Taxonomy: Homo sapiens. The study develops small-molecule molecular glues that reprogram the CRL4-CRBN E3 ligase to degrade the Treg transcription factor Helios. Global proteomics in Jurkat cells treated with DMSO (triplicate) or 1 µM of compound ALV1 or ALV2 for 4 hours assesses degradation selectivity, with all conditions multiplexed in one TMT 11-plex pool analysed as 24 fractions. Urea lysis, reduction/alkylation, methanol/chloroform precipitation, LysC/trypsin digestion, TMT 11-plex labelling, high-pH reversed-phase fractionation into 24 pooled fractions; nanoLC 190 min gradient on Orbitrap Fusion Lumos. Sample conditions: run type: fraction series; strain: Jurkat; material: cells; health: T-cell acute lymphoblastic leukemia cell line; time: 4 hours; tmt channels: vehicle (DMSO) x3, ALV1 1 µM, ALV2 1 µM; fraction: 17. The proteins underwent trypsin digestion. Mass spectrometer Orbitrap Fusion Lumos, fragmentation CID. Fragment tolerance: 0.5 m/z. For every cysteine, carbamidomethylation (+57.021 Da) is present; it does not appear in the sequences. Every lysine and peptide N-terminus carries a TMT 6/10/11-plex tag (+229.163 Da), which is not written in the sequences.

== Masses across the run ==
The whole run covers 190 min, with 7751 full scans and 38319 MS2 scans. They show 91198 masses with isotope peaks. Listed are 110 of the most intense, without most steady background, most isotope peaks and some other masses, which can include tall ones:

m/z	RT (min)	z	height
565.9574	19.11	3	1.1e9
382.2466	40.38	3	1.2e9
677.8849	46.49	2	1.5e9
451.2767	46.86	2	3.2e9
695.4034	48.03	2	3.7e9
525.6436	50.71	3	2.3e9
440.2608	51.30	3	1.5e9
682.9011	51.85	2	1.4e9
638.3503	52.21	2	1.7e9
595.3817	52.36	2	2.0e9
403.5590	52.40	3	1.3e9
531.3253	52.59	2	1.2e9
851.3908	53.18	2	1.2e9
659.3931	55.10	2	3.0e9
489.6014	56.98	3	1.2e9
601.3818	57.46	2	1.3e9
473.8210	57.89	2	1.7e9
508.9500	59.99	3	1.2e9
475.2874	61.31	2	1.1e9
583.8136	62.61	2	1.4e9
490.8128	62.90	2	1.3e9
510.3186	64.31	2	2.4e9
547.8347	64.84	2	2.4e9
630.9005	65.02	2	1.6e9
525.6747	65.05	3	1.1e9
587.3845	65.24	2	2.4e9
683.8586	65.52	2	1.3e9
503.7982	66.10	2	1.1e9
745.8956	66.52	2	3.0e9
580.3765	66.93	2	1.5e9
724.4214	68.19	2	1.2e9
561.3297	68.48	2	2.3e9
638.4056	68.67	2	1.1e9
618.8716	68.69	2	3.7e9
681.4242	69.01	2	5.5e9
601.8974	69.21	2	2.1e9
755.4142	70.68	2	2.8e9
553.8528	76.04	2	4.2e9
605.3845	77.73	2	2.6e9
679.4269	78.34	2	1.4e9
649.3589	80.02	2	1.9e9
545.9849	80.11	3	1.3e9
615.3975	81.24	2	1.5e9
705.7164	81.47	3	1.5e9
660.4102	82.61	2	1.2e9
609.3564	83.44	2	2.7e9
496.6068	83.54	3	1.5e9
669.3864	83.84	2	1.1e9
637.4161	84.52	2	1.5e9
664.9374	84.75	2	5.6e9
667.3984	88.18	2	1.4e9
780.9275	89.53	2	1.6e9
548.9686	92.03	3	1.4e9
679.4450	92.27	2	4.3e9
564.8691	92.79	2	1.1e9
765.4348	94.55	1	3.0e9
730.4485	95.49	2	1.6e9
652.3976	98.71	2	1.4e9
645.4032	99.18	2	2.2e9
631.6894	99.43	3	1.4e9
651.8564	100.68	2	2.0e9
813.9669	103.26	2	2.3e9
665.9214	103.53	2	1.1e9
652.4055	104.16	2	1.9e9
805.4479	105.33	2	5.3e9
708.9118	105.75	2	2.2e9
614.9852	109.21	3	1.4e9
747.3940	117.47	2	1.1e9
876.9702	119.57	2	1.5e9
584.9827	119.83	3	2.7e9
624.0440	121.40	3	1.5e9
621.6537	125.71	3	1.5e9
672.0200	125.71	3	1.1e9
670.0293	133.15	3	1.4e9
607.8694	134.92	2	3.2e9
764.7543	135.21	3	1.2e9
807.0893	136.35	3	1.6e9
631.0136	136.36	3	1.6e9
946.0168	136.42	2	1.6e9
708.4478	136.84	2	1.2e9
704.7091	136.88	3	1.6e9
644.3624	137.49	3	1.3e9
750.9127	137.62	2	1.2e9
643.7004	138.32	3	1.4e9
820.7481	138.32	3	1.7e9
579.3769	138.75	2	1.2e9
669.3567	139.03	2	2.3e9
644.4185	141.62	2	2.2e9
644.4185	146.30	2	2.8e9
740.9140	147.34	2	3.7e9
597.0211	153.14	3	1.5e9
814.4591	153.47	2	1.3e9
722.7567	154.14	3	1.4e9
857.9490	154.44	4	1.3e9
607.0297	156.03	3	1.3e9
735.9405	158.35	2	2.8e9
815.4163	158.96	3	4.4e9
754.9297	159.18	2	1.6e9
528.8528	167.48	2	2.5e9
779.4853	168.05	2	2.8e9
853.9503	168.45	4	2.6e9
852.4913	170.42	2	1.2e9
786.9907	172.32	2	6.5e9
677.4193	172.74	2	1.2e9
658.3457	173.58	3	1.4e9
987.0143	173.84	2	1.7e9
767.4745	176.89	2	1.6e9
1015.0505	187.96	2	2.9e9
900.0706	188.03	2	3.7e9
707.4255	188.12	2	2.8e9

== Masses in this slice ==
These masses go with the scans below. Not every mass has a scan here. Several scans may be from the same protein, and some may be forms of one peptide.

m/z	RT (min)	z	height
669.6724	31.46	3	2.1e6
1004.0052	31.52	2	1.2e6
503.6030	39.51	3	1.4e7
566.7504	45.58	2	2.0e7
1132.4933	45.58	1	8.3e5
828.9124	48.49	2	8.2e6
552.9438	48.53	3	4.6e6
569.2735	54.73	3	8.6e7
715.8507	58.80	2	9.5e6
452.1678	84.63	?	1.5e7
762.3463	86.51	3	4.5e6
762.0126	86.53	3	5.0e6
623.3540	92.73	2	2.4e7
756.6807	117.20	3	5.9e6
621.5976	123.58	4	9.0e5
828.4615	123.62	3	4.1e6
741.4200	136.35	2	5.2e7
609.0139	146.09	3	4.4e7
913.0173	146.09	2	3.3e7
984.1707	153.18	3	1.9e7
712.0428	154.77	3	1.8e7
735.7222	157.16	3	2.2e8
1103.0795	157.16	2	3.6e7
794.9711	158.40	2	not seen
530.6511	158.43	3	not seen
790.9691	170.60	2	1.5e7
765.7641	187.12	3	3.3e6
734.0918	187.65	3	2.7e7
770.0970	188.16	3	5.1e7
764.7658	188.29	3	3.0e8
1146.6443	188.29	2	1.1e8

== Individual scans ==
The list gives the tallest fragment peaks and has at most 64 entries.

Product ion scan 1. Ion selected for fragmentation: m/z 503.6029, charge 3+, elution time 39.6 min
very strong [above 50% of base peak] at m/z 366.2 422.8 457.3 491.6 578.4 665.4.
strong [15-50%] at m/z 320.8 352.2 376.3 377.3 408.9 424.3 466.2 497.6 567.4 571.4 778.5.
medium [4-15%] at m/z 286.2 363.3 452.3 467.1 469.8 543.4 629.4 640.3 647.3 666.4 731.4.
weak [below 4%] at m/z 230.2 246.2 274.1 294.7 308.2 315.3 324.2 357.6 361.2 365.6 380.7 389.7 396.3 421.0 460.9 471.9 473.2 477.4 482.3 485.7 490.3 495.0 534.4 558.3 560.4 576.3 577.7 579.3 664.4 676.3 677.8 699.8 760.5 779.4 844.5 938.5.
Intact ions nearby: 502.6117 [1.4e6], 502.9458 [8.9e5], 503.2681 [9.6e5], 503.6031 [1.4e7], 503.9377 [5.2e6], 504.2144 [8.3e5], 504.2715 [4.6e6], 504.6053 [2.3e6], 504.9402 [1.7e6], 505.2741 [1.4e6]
Peaks accounted for: y1 (376.3) | y2^2 (246.2) | y3 (578.4) | y4 (665.4) | y5 (778.5) | y5^2 (389.7) | y6 (938.5) | y6^2 (469.8) | b2 (424.3) | b3 (571.4) | b3^2 (286.2) | b4 (731.4) | b4^2 (366.2) | b5 (844.5) | b5^2 (422.8) | b6^2 (466.2) | b8^2 (567.4) | y3-H2O (560.4) | b6-H2O^2 (457.3) | b8-H2O^2 (558.3) | a3 or y7^2 (543.4) | precursor-H2O^3 (497.6) | y3+i (579.3) | y4+i (666.4) | y5+i (779.4)
Call: GHFCLSSDK
Estimated confidence: 0.99
From: Protein Mis18-beta (OIP5, O43482)

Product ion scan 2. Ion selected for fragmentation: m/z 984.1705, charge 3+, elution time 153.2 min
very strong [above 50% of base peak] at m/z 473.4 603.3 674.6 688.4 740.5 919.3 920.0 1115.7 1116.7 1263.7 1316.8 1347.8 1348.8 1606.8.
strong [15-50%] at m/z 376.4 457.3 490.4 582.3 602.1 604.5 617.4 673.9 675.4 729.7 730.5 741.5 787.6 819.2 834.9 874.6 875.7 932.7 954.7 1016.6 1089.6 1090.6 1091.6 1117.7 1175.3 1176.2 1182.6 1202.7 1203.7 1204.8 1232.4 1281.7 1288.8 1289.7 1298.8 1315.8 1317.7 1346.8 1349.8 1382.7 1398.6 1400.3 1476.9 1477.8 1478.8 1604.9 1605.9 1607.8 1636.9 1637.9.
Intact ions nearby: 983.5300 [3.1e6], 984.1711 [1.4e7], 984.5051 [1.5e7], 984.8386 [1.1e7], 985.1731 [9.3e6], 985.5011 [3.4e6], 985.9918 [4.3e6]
Peaks accounted for: y1 (376.4) | y2 (490.4) | y3 (603.3) | y4 (740.5) | y9 (1346.8) | y9^2 (673.9) | b2 (457.3) | b3 (617.4) | b5 (874.6) | b7 (1089.6) | b8 (1202.7) | b9 (1315.8) | b11 (1604.9) | b9-NH3 (1298.8) | b10-H2O^2 or y10-H2O^2 (729.7) | y4+i (741.5)
Call: QVCQESQLICEPSFFQHLNK
Estimated confidence: 0.99
From: Alpha-1,6-mannosylglycoprotein 6-beta-N-acetylglucosaminyltransferase A (MGAT5, Q09328)

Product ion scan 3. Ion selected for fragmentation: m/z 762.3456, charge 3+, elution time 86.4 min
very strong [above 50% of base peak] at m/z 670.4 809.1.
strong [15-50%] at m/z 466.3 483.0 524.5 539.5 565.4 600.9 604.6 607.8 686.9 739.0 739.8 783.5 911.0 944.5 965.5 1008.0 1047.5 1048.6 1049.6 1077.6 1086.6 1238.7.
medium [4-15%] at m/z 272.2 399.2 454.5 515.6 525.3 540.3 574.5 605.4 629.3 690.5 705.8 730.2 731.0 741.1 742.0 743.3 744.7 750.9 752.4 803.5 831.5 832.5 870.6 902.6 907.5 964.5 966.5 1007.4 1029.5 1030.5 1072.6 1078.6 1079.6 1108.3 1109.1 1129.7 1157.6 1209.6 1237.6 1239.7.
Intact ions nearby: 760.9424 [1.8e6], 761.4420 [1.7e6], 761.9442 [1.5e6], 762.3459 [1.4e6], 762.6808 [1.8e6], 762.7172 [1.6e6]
Peaks accounted for: y2 (272.2) | y9 (1047.5) | y9^2 (524.5) | y10^2 (604.6) | b7 (907.5) | b8 (964.5) | b9 (1077.6) | b9^2 (539.5) | b10 (1237.6) | b13^2 (739.0) | b17^2 (1007.4) | y9-H2O (1029.5) | a10 (1209.6) | b9+i (1078.6)
Call: SGAMEMAGLCPAACM[+15.9949]QTPR picked at isotope +1
Estimated confidence: 0.60
From: FAST kinase domain-containing protein 5, mitochondrial (FASTKD5, Q7L8L6), if the peptide is right

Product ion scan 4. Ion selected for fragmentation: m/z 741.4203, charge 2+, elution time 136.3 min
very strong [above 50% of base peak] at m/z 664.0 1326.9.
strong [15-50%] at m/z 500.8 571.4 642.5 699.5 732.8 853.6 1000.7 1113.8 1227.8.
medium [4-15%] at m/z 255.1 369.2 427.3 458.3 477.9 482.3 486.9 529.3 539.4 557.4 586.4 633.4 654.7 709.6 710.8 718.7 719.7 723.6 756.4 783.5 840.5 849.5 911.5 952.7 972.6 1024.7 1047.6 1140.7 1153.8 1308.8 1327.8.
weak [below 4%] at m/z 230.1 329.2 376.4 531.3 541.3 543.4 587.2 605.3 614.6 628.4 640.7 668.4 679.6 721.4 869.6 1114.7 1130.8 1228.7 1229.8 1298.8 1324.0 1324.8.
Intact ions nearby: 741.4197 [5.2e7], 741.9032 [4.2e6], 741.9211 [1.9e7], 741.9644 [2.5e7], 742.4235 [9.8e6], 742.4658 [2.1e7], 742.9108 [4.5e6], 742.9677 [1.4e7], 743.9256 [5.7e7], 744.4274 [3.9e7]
Peaks accounted for: y2 (255.1) | y3 (369.2) | y4 (482.3) | y7 (783.5) | y8 (840.5) | y9 (911.5) | y10 (1024.7) | y11 (1153.8) | b1 (329.2) | b2 (458.3) | b3 (571.4) | b4 (642.5) | b5 (699.5) | b7 (853.6) | b8 (1000.7) | b9 (1113.8) | b10 (1227.8) | b11 (1326.9) | y6-H2O (668.4) | b11-H2O (1308.8) | a3 (543.4) | a8 (972.6) | a11 (1298.8) | precursor-H2O^2 (732.8) | b9+i (1114.7) | b10+i (1228.7) | b11+i (1327.8)
Call: VEIAGPGFINVH
Estimated confidence: 0.99
From: Arginine--tRNA ligase, cytoplasmic (RARS1, P54136)

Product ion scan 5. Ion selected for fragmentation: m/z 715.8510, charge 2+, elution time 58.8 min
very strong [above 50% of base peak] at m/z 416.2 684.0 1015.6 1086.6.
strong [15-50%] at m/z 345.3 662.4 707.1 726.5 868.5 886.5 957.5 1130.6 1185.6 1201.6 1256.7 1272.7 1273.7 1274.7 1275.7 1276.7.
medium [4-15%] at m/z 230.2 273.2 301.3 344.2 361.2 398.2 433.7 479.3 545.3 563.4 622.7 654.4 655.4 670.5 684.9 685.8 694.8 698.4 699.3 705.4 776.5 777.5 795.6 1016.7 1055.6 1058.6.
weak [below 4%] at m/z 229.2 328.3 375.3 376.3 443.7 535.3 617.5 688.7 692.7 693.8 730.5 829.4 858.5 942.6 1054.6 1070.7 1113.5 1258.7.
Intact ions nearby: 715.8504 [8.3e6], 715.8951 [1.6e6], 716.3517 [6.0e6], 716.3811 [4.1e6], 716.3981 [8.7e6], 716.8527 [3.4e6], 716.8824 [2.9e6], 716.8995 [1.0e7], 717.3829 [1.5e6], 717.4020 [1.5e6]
Peaks accounted for: y3 (345.3) | y6 (705.4) | y7 (868.5) | y8 (1015.6) | y9 (1130.6) | b1 (301.3) | b2 (416.2) | b3 (563.4) | b4 (726.5) | b5 (886.5) | b6 (957.5) | b7 (1086.6) | b8 (1185.6) | b9 (1256.7) | y2-NH3 (229.2) | y3-NH3 (328.3) | y9-NH3 (1113.5) | b2-H2O (398.2) | a3 (535.3) | a4 (698.4) | a5 (858.5) | a7 (1058.6) | precursor-H2O^2 (707.1) | y8+i (1016.7)
Call: ADFYCAEVAR
Estimated confidence: 0.99
From: Coiled-coil domain-containing protein 97 (CCDC97, Q96F63)

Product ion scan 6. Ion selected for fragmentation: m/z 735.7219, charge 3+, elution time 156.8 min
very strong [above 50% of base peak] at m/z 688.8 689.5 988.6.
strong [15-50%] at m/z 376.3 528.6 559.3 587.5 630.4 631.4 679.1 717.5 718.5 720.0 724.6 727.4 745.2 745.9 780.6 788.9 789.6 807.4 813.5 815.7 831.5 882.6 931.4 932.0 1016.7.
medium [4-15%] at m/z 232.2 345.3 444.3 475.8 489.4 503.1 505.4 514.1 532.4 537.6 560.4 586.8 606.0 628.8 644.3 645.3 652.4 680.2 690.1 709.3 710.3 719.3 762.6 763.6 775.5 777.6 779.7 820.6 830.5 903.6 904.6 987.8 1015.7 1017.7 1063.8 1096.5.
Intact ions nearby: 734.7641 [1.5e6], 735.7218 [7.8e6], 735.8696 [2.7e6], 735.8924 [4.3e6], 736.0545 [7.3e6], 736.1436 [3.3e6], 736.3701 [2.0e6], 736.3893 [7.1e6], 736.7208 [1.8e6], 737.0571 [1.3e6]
Peaks accounted for: y2 (232.2) | y3 (345.3) | y4 (444.3) | y5 (559.3) | y6 (630.4) | y7 (717.5) | y8 (830.5) | y10 (1015.7) | b6 (775.5) | b7 (903.6) | b12^2 (688.8) | b13^2 (745.2) | b17^2 (931.4) | b18^2 (987.8) | y8-NH3 (813.5)
Call: ACGGSIQTSVNALSADVLGR
Estimated confidence: 0.99
From: T-complex protein 1 subunit eta (CCT7, Q99832)

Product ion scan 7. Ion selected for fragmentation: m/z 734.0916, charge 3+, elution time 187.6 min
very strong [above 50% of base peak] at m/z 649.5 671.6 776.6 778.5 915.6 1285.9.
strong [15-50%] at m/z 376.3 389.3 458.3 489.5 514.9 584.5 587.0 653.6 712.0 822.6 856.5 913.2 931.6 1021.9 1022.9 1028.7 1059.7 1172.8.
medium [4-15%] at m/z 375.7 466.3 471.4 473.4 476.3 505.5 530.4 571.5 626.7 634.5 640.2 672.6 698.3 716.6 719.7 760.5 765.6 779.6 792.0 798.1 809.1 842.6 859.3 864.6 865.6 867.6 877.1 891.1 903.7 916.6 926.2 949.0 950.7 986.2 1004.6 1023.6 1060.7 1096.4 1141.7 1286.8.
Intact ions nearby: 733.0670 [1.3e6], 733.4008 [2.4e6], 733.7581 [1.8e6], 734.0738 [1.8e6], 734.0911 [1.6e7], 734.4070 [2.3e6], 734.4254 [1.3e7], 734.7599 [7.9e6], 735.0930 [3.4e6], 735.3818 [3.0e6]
Peaks accounted for: y1 (376.3) | y2 (489.5) | y3 (649.5) | y4 (778.5) | y5 (915.6) | y5^2 (458.3) | y6 (1028.7) | y6^2 (514.9) | y7 (1141.7) | y7^2 (571.5) | y10^2 (765.6) | y11^2 (809.1) | y12^2 (865.6) | y14^2 (950.7) | b3 (471.4) | b4 (584.5) | b5 (671.6) | b7 (931.6) | b7^2 (466.3) | b8 (1059.7) | b8^2 (530.4) | b9 (1172.8) | b9^2 (587.0) | b10 (1285.9) | b11^2 (712.0) | b12^2 (776.6) | b13^2 (856.5) | y4-H2O (760.5) | y8-H2O^2 (626.7) | b5-H2O (653.6) | b10-H2O^2 or y14^3 (634.5) | b14^2 or y13-H2O^2 (913.2) | b5+i (672.6) | y4+i (779.6) | y5+i (916.6) | b8+i (1060.7) | b10+i (1286.8)
Call: AGLLSPYQILHECLK
Estimated confidence: 0.99
From: Microprocessor complex subunit DGCR8 (DGCR8, Q8WYQ5)

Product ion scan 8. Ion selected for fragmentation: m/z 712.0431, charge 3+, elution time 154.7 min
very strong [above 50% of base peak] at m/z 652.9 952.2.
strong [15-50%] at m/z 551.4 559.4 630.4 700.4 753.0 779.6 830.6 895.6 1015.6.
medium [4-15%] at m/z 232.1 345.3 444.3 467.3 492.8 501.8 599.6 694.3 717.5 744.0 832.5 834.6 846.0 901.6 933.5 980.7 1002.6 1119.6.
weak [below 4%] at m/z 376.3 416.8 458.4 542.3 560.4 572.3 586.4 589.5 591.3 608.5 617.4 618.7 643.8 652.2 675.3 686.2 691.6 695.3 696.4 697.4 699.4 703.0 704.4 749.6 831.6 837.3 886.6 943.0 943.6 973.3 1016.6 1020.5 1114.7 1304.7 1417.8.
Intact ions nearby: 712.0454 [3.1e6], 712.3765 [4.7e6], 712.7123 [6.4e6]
Compared with scan 6, this peptide measures about 71.04 Da lighter. The peaks in common include that scan's y2, y3, y4, y5, y6, y7, y8 and y10. Shifted by that mass, divided by the ion's charge: that scan's b6 to 704.4 (b5 here), b7 to 832.5 (b6 here), b12^2 to 652.9 (b11^2 here), b17^2 to 895.6 (b16^2 here), b18^2 to 952.2 (b17^2 here).
Peaks accounted for: y2 (232.1) | y3 (345.3) | y4 (444.3) | y5 (559.4) | y6 (630.4) | y7 (717.5) | y8 (830.6) | y9 (901.6) | y10 (1015.6) | y11 (1114.7) | b4 (591.3) | b5 (704.4) | b6 (832.5) | b7 (933.5) | b8 (1020.5) | b9 (1119.6) | b10^2 (617.4) | b11 (1304.7) | b11^2 (652.9) | b12 (1417.8) | b13^2 (753.0) | b15^2 (846.0) | b16^2 (895.6) | b17^2 (952.2) | b18^2 (980.7) | y7-H2O (699.4) | b8-H2O (1002.6) | b9-H2O^2 (551.4) | b13-H2O^2 (744.0) | b14-H2O^2 (779.6) | b16-H2O^2 (886.6) | b17-H2O^2 (943.0) | y7-NH3 or b12-H2O^2 (700.4) | y8+i (831.6) | y10+i (1016.6)
Call: CGGSIQTSVNALSADVLGR
Estimated confidence: 0.99
From: T-complex protein 1 subunit eta (CCT7, Q99832)

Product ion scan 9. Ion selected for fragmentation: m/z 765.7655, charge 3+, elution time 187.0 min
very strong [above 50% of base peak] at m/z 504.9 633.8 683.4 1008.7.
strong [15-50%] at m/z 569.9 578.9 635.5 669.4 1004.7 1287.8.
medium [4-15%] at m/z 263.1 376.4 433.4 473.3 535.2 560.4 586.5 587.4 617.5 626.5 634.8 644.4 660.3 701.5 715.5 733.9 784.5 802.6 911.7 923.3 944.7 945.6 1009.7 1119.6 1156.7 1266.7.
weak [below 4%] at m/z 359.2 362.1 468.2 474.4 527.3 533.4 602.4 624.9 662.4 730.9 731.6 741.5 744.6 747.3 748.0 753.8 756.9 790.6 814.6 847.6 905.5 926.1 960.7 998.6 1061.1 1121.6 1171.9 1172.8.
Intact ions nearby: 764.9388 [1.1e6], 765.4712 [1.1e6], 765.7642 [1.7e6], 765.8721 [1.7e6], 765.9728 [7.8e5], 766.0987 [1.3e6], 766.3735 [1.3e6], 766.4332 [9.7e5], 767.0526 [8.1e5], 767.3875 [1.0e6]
Peaks accounted for: y4 (473.3) | y6 (701.5) | y7 (814.6) | y8 (911.7) | y9 (1008.7) | y9^2 (504.9) | b5 (715.5) | b6 (802.6) | b11 (1287.8) | b11^2 (644.4) | b13^2 (741.5) | b18^2 (1004.7) | b6-H2O (784.5) | b10-H2O (1156.7) | b10-H2O^2 (578.9) | b11-H2O^2 (635.5) | y4+i (474.4) | y9+i (1009.7)
Call: GLSDISPSTSLPPLVEGQLR
Estimated confidence: 0.99
From: C2 domain-containing protein 3 (C2CD3, Q4AC94)

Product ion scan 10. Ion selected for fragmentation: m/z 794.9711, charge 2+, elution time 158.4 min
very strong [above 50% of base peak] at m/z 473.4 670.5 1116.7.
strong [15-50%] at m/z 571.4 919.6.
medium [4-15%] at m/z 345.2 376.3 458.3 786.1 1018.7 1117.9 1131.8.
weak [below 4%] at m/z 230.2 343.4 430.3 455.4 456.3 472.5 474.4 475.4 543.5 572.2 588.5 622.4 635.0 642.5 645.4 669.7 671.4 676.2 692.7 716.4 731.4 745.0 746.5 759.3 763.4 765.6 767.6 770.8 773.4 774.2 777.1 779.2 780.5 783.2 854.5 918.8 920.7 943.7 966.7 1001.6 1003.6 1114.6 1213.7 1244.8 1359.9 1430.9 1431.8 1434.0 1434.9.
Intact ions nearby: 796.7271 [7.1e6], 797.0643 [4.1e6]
Peaks accounted for: y1 (376.3) | y2 (473.4) | y6 (919.6) | y7 (1018.7) | y8 (1131.8) | b1 (345.2) | b2 (458.3) | b3 (571.4) | b4 (670.5) | b8 (1116.7) | b9 (1213.7) | a4 (642.5) | precursor-H2O^2 (786.1) | y2+i (474.4) | b4+i (671.4) | y6+i (920.7) | b8+i (1117.9)
Call: DILVPSFDPK
Estimated confidence: 0.99
From: Alpha-1,6-mannosylglycoprotein 6-beta-N-acetylglucosaminyltransferase A (MGAT5, Q09328)

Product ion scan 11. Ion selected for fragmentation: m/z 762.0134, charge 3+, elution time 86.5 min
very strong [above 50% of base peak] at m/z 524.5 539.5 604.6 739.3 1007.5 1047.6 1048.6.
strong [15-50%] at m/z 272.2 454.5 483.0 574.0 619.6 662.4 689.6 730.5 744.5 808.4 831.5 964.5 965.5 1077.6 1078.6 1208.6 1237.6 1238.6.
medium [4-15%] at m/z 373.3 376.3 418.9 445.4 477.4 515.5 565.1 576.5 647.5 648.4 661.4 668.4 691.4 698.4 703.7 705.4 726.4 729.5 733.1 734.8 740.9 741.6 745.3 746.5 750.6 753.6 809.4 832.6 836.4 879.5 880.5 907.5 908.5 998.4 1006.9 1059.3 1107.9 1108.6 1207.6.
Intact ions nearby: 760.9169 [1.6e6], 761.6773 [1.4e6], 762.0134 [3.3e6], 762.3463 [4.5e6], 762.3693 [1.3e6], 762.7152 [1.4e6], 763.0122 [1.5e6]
Peaks accounted for: y2 (272.2) | y3 (373.3) | y5 (648.4) | y6 (808.4) | y7 (879.5) | y9 (1047.6) | y9^2 (524.5) | y10 (1207.6) | y10^2 (604.6) | y12^2 (689.6) | b3 (445.4) | b4 (576.5) | b5 (705.4) | b6 (836.4) | b6^2 (418.9) | b7 (907.5) | b8 (964.5) | b8^2 (483.0) | b9 (1077.6) | b9^2 (539.5) | b10 (1237.6) | b10^2 (619.6) | b12^2 (703.7) | b13^2 (739.3) | b17^2 (1006.9) | y9-H2O^2 (515.5) | y7+i (880.5) | b8+i (965.5)
Call: SGAMEMAGLCPAACM[+15.9949]QTPR
Estimated confidence: 0.99
From: FAST kinase domain-containing protein 5, mitochondrial (FASTKD5, Q7L8L6)

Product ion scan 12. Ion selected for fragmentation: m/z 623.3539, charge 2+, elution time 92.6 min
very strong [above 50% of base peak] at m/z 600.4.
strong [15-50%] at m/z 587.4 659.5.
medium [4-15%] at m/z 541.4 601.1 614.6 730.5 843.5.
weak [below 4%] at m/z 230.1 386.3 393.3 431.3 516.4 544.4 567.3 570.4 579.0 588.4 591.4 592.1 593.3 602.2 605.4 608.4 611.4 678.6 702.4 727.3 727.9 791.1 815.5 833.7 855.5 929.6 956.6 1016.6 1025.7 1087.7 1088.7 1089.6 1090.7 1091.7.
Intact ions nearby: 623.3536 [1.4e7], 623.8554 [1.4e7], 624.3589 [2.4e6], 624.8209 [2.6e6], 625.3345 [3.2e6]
Peaks accounted for: y5 (587.4) | b3 (544.4) | b4 (659.5) | b5 (730.5) | b6 (843.5) | b7 (956.6) | y5-NH3 (570.4) | precursor-H2O^2 (614.6) | y5+i (588.4)
Call: SNIDALLS[+27.9949]R
Estimated confidence: 0.85
From: RNA-binding protein Raly (RALY, Q9UKM9)

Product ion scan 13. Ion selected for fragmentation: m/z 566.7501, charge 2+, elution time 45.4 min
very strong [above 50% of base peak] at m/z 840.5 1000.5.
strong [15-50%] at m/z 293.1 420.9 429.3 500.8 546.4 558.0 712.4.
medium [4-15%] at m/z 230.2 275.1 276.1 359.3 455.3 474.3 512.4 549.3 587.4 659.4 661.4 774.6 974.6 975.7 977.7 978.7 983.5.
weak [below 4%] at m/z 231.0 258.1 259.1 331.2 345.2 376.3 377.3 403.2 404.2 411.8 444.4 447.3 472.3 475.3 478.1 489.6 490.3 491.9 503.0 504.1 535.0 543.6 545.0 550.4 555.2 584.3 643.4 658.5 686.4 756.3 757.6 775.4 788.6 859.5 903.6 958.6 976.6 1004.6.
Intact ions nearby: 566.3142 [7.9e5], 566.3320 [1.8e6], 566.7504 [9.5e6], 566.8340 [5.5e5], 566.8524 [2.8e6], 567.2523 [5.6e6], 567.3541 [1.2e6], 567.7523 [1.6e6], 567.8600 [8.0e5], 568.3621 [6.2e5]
Peaks accounted for: y2 (293.1) | y4 (584.3) | b3 (549.3) | b4 (712.4) | b5 (840.5) | b6 (1000.5) | y2-H2O (275.1) | y3-NH3 (404.2) | b6-NH3 (983.5) | precursor-H2O^2 (558.0) | b3+i (550.4)
Call: FGDYQCN
Estimated confidence: 0.98
From: Arginine--tRNA ligase, cytoplasmic (RARS1, P54136)

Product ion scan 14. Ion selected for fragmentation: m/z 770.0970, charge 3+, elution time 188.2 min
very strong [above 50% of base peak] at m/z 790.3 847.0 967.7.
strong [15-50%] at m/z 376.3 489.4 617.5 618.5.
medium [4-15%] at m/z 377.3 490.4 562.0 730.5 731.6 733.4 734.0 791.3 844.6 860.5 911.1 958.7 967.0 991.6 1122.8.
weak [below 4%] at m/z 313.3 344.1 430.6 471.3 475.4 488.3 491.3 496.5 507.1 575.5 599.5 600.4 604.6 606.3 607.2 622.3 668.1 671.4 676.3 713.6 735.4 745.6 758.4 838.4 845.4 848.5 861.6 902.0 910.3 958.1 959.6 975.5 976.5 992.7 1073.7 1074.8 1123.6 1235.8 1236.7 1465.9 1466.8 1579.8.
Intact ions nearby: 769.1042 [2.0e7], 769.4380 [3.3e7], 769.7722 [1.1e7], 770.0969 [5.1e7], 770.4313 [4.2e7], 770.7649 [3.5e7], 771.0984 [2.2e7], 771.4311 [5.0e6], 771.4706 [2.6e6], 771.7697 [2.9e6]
Peaks accounted for: y1 (376.3) | y2 (489.4) | y3 (617.5) | y4 (730.5) | y6 (958.7) | y7 (1073.7) | b3 (575.5) | b6 (860.5) | b7 (991.6) | b8^2 (562.0) | b9 (1235.8) | b9^2 (618.5) | b11 (1465.9) | b11^2 (733.4) | b12^2 (790.3) | y3-H2O (599.5) | y3-NH3 (600.4) | y4-NH3 (713.6) | b15^2 or y15^2 (967.0) | y2+i (490.4) | b6+i (861.6) | y6+i (959.6) | b7+i (992.7)
Call: M[+15.9949]VVDAVMMLDDLLQLK
Estimated confidence: 0.85
Alternatives: MVVDAVMM[+15.9949]LDDLLQLK (prob. 0.10); MVVDAVM[+15.9949]MLDDLLQLK (prob. 0.05)
From: T-complex protein 1 subunit eta (CCT7, Q99832)

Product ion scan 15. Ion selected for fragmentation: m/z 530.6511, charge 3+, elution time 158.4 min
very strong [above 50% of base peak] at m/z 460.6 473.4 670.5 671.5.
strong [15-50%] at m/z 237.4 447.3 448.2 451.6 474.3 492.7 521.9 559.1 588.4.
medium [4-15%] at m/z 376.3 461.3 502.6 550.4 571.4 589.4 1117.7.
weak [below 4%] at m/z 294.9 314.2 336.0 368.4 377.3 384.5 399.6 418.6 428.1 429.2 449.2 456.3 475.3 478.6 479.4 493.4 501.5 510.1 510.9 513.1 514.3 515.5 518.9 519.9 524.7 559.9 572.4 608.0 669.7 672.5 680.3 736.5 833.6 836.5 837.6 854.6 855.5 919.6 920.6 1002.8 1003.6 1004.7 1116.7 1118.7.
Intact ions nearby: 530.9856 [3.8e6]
Peaks accounted for: y1 (376.3) | y2 (473.4) | y2^2 (237.4) | y3 (588.4) | y3^2 (294.9) | y4^2 (368.4) | y6 (919.6) | y6^2 (460.6) | b4 (670.5) | b6 (854.6) | b8 (1116.7) | b8^2 (559.1) | b7-H2O^2 or b7-NH3^2 (492.7) | precursor-H2O^3 (524.7) | y1+i (377.3) | y2+i (474.3) | y3+i (589.4)
Call: DILVPSFDPK picked at isotope +1
Estimated confidence: 0.99
From: Alpha-1,6-mannosylglycoprotein 6-beta-N-acetylglucosaminyltransferase A (MGAT5, Q09328)

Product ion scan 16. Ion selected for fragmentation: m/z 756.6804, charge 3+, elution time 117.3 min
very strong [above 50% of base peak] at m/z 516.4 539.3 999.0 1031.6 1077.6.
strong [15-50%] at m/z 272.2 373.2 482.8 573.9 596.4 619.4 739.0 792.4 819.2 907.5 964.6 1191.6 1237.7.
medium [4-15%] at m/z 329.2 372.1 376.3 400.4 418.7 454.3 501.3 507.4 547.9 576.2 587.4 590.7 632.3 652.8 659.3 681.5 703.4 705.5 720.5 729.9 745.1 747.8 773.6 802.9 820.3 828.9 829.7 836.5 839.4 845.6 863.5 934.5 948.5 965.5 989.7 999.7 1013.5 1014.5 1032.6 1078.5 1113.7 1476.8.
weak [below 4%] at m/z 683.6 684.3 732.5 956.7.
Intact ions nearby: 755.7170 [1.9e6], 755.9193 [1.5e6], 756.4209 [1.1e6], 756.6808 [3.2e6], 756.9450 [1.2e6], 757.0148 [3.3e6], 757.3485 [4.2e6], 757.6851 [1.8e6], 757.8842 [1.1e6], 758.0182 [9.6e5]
Compared with scan 11, the neutral mass is about 16.00 Da lighter. Recurring here: that scan's b9, b9^2, b10, b10^2, b12^2, b13^2, y2 and y3. Moved by the same mass, divided by the ion's charge: that scan's b17^2 to 999.0, y5 to 632.3, y6 to 792.4, y7 to 863.5, y9 to 1031.6.
Peaks accounted for: y2 (272.2) | y3 (373.2) | y4 (501.3) | y5 (632.3) | y6 (792.4) | y7 (863.5) | y8 (934.5) | y9 (1031.6) | y9^2 (516.4) | y10 (1191.6) | y10^2 (596.4) | y11^2 (652.8) | y12^2 (681.5) | b4 (576.2) | b5 (705.5) | b6 (836.5) | b7 (907.5) | b7^2 (454.3) | b8 (964.6) | b8^2 (482.8) | b9 (1077.6) | b9^2 (539.3) | b10 (1237.7) | b10^2 (619.4) | b12^2 (703.4) | b13 (1476.8) | b13^2 (739.0) | b14^2 (819.2) | b17^2 (999.0) | y9-H2O (1013.5) | y9-H2O^2 (507.4) | y10-H2O^2 (587.4) | y14-H2O^2 (773.6) | b8+i (965.5) | y9+i (1032.6) | b9+i (1078.5)
Call: SGAMEMAGLCPAACMQTPR
Estimated confidence: 0.99
From: FAST kinase domain-containing protein 5, mitochondrial (FASTKD5, Q7L8L6)

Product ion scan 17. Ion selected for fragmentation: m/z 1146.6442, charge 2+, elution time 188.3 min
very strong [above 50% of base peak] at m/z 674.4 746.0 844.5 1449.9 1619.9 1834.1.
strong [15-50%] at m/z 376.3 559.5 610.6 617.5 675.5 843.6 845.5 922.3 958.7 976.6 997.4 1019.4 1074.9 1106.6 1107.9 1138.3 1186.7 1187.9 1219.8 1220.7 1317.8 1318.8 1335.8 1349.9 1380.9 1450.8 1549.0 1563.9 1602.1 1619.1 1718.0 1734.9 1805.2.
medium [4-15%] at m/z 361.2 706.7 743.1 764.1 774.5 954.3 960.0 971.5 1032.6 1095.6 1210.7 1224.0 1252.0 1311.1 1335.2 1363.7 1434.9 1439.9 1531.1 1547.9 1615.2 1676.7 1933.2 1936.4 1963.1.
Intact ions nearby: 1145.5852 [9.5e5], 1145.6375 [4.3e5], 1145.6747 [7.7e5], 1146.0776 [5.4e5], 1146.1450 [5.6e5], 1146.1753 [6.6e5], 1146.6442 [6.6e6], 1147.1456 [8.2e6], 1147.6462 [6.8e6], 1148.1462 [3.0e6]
Relative to scan 14, this peptide measures about 16.00 Da lighter. Recurring here: that scan's y1, y3 and y6. Moved by the same mass: scan 14's b3 to 559.5, b6 to 844.5, b9 to 1219.8, b11 to 1449.9.
Peaks accounted for: y1 (376.3) | y3 (617.5) | y5 (843.6) | y6 (958.7) | y8 (1186.7) | y9 (1317.8) | y11 (1547.9) | y11^2 (774.5) | y12 (1619.1) | b1 (361.2) | b3 (559.5) | b4 (674.4) | b6 (844.5) | b8 (1106.6) | b9 (1219.8) | b11 (1449.9) | b6+i (845.5) | y8+i (1187.9) | y9+i (1318.8) | b11+i (1450.8)
Call: MVVDAVMMLDDLLQLK
Estimated confidence: 0.99
From: T-complex protein 1 subunit eta (CCT7, Q99832)

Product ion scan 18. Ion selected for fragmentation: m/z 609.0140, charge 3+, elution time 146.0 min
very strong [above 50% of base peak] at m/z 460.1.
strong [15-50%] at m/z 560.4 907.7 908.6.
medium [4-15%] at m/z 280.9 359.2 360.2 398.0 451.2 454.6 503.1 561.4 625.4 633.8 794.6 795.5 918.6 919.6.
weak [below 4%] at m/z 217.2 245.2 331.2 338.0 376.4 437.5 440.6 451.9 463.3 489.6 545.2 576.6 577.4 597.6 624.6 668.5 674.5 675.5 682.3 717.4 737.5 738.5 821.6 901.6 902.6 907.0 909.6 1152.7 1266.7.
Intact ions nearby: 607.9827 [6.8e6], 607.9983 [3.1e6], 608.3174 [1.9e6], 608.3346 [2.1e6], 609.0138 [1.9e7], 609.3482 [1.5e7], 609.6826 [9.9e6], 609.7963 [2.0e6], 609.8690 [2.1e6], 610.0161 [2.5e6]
Peaks accounted for: y1 (376.4) | y2 (463.3) | y3 (560.4) | y3^2 (280.9) | y4 (674.5) | y4^2 (338.0) | y5 (821.6) | y6 (918.6) | y6^2 (460.1) | b5 (737.5) | b6 (794.6) | b6^2 (398.0) | b7 (907.7) | b7^2 (454.6) | b8^2 (503.1) | b9^2 (576.6) | y1-NH3 (359.2) | y1-NH3+i (360.2) | y3+i (561.4)
Call: GSSYLGIPFNPSK
Estimated confidence: 0.99
From: Geranylgeranyl transferase type-1 subunit beta (PGGT1B, P53609)

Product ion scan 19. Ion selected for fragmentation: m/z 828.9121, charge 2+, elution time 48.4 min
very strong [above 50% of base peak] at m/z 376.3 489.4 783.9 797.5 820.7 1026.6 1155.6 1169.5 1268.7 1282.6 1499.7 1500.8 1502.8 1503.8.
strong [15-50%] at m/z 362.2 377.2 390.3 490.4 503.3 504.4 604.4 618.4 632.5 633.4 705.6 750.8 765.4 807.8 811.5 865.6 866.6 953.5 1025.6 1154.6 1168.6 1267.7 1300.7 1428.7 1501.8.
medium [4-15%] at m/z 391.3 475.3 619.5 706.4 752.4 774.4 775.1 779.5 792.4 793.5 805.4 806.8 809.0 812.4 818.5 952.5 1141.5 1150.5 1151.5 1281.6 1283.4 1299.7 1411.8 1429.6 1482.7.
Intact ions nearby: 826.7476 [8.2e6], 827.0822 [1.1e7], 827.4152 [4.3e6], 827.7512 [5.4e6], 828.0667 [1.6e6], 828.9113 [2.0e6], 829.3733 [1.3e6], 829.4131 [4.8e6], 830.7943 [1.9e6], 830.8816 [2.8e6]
Peaks accounted for: y1 (376.3) | y2 (489.4) | y3 (618.4) | y4 (705.6) | y5 (865.6) | y6 (1025.6) | y7 (1154.6) | y8 (1267.7) | b1 (390.3) | b2 (503.3) | b3 (632.5) | b4 (792.4) | b5 (952.5) | b7 (1168.6) | b8 (1281.6) | b4-H2O (774.4) | b7-H2O (1150.5) | a1 (362.2) | a2 (475.3) | a3 (604.4) | y1+i (377.2) | b1+i (391.3) | y3+i (619.5) | y4+i (706.4)
Call: CIECCSEIK
Estimated confidence: 0.99
From: Zinc finger protein 280D (ZNF280D, Q6N043)

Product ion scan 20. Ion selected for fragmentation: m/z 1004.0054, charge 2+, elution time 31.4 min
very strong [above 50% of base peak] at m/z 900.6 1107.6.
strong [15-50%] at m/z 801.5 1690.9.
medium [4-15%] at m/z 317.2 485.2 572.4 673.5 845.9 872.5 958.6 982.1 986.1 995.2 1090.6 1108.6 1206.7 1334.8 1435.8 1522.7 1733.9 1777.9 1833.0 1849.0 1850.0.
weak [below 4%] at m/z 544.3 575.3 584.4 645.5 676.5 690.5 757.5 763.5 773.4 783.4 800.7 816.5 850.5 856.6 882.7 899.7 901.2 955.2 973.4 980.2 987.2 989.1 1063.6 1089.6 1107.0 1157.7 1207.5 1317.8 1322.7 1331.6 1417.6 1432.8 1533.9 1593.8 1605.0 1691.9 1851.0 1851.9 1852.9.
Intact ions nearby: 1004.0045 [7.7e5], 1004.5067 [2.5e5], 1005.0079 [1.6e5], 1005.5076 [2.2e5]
Peaks accounted for: y6 (676.5) | y7 (763.5) | y8 (850.5) | y10 (1107.6) | y11 (1206.7) | y12 (1334.8) | y13 (1435.8) | y14 (1522.7) | y16 (1690.9) | y16^2 (845.9) | b1 (317.2) | b3 (485.2) | b4 (572.4) | b5 (673.5) | b6 (801.5) | b7 (900.6) | b9 (1157.7) | b12 (1432.8) | b13 (1533.9) | b14 (1605.0) | b15 (1733.9) | b16 (1833.0) | y10-H2O (1089.6) | y10-NH3 (1090.6) | y12-NH3 (1317.8) | b6-H2O (783.4) | b7-H2O (882.7) | a6 (773.4) | a7 (872.5) | precursor-H2O^2 (995.2) | y10+i (1108.6) | y11+i (1207.5) | y16+i (1691.9)
Call: SPASTQVPCSSTTAEVR
Estimated confidence: 0.99
From: C2 domain-containing protein 3 (C2CD3, Q4AC94)

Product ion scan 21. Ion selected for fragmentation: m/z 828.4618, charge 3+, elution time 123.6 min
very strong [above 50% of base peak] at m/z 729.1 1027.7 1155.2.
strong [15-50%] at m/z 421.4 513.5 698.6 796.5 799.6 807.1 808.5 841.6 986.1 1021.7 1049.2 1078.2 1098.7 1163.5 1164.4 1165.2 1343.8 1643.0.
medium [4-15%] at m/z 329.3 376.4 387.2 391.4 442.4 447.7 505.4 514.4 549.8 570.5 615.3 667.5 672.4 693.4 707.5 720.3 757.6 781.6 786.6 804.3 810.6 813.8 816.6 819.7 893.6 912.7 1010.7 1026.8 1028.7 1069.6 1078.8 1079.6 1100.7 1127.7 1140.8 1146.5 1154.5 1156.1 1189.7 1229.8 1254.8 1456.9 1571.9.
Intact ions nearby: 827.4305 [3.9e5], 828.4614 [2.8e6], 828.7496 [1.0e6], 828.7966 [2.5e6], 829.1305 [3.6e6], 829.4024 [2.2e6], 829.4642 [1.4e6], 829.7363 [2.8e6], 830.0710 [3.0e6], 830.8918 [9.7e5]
Peaks accounted for: y3 (387.2) | y5 (841.6) | y5^2 (421.4) | y8 (1098.7) | y8^2 (549.8) | y9 (1229.8) | y9^2 (615.3) | y10 (1343.8) | y10^2 (672.4) | y12 (1571.9) | y12^2 (786.6) | y14^2 (893.6) | y16^2 (986.1) | y17^2 (1021.7) | y18^2 (1078.2) | b1 (329.3) | b2 (442.4) | b3 (513.5) | b4 (570.5) | b5 (698.6) | b6 (799.6) | b7 (912.7) | b9 (1140.8) | b10 (1254.8) | b11^2 (693.4) | b13^2 (757.6) | b14 (1643.0) | b16^2 (1049.2) | b18^2 (1155.2) | b6-H2O (781.6) | y11^2 or b12^2 (729.1) | y7 or b8 (1027.7) | y11 or b12 (1456.9)
Call: VLAGQTLDINMAGEPKPDR
Estimated confidence: 0.99
From: RNA-binding protein Raly (RALY, Q9UKM9)

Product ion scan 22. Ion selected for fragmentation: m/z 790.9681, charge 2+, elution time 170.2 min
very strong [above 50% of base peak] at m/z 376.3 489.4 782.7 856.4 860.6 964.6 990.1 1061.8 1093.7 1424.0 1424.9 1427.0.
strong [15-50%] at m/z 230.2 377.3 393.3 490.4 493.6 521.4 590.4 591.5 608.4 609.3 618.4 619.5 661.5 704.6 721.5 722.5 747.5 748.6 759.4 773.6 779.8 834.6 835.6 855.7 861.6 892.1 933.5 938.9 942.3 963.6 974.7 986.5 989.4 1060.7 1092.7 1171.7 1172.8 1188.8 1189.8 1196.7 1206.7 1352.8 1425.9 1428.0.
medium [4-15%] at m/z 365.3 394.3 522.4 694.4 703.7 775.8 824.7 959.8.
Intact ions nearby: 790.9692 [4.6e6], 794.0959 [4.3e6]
Peaks accounted for: y1 (376.3) | y2 (489.4) | y3 (618.4) | y4 (747.5) | y5 (860.6) | y7 (1060.7) | y8 (1188.8) | b1 (393.3) | b2 (521.4) | b3 (608.4) | b4 (721.5) | b5 (834.6) | b6 (963.6) | b7 (1092.7) | y8-NH3 (1171.7) | b3-H2O (590.4) | a1 (365.3) | y1+i (377.3) | b2+i (522.4)
Call: YQSLLEELK
Estimated confidence: 0.99
From: Structural maintenance of chromosomes protein 1B (SMC1B, Q8NDV3)

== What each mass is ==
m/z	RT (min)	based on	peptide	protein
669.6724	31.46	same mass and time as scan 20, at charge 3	SPASTQVPCSSTTAEVR	C2CD3
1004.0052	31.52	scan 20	SPASTQVPCSSTTAEVR	C2CD3
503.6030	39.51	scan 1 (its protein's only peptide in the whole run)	GHFCLSSDK	OIP5 (rests on one peptide)
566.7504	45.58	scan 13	FGDYQCN	RARS1
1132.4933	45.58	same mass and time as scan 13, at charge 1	FGDYQCN	RARS1
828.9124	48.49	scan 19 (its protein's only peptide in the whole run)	CIECCSEIK	ZNF280D (rests on one peptide)
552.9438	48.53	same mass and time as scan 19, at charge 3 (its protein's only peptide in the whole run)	CIECCSEIK	ZNF280D (rests on one peptide)
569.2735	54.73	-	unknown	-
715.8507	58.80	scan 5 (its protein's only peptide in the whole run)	ADFYCAEVAR	CCDC97 (rests on one peptide)
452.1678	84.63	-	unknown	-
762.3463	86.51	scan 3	SGAMEMAGLCPAACM[+15.9949]QTPR picked at isotope +1 (uncertain)	FASTKD5, if the peptide is right
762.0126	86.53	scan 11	SGAMEMAGLCPAACM[+15.9949]QTPR	FASTKD5
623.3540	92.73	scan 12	SNIDALLS[+27.9949]R	RALY
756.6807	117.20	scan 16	SGAMEMAGLCPAACMQTPR	FASTKD5
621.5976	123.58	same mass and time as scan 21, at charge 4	VLAGQTLDINMAGEPKPDR	RALY
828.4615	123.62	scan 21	VLAGQTLDINMAGEPKPDR	RALY
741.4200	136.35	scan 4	VEIAGPGFINVH	RARS1
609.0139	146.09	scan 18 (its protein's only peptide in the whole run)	GSSYLGIPFNPSK	PGGT1B (rests on one peptide)
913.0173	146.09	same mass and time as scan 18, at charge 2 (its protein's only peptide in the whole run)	GSSYLGIPFNPSK	PGGT1B (rests on one peptide)
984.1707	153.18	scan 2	QVCQESQLICEPSFFQHLNK	MGAT5
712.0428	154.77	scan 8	CGGSIQTSVNALSADVLGR	CCT7
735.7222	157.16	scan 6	ACGGSIQTSVNALSADVLGR	CCT7
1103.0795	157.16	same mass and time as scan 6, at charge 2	ACGGSIQTSVNALSADVLGR	CCT7
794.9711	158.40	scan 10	DILVPSFDPK	MGAT5
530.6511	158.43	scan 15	DILVPSFDPK picked at isotope +1	MGAT5
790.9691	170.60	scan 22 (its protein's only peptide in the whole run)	YQSLLEELK	SMC1B (rests on one peptide)
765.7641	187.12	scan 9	GLSDISPSTSLPPLVEGQLR	C2CD3
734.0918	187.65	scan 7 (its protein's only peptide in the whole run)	AGLLSPYQILHECLK	DGCR8 (rests on one peptide)
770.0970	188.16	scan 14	M[+15.9949]VVDAVMMLDDLLQLK (site uncertain)	CCT7
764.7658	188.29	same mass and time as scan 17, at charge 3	MVVDAVMMLDDLLQLK	CCT7
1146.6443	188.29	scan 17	MVVDAVMMLDDLLQLK	CCT7

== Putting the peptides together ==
- Scans 2, 10 and 15: 2 peptides of Alpha-1,6-mannosylglycoprotein 6-beta-N-acetylglucosaminyltransferase A (MGAT5, Q09328). These scans cover residues 651-670 and 689-698 of its 741 residues.
- Scans 4 and 13: 2 peptides of Arginine--tRNA ligase, cytoplasmic (RARS1, P54136). These scans cover residues 110-116 and 154-165 of its 660 residues.
- Scans 6, 8, 14 and 17: 3 peptides of T-complex protein 1 subunit eta (CCT7, Q99832). These scans cover residues 178-193 and 325-344 of its 543 residues.
- Scans 9 and 20: 2 peptides of C2 domain-containing protein 3 (C2CD3, Q4AC94). These scans cover residues 19-38 and 1606-1622 of its 2353 residues.
- Scans 12 and 21: 2 peptides of RNA-binding protein Raly (RALY, Q9UKM9). These scans cover residues 79-97 and 199-207 of its 306 residues.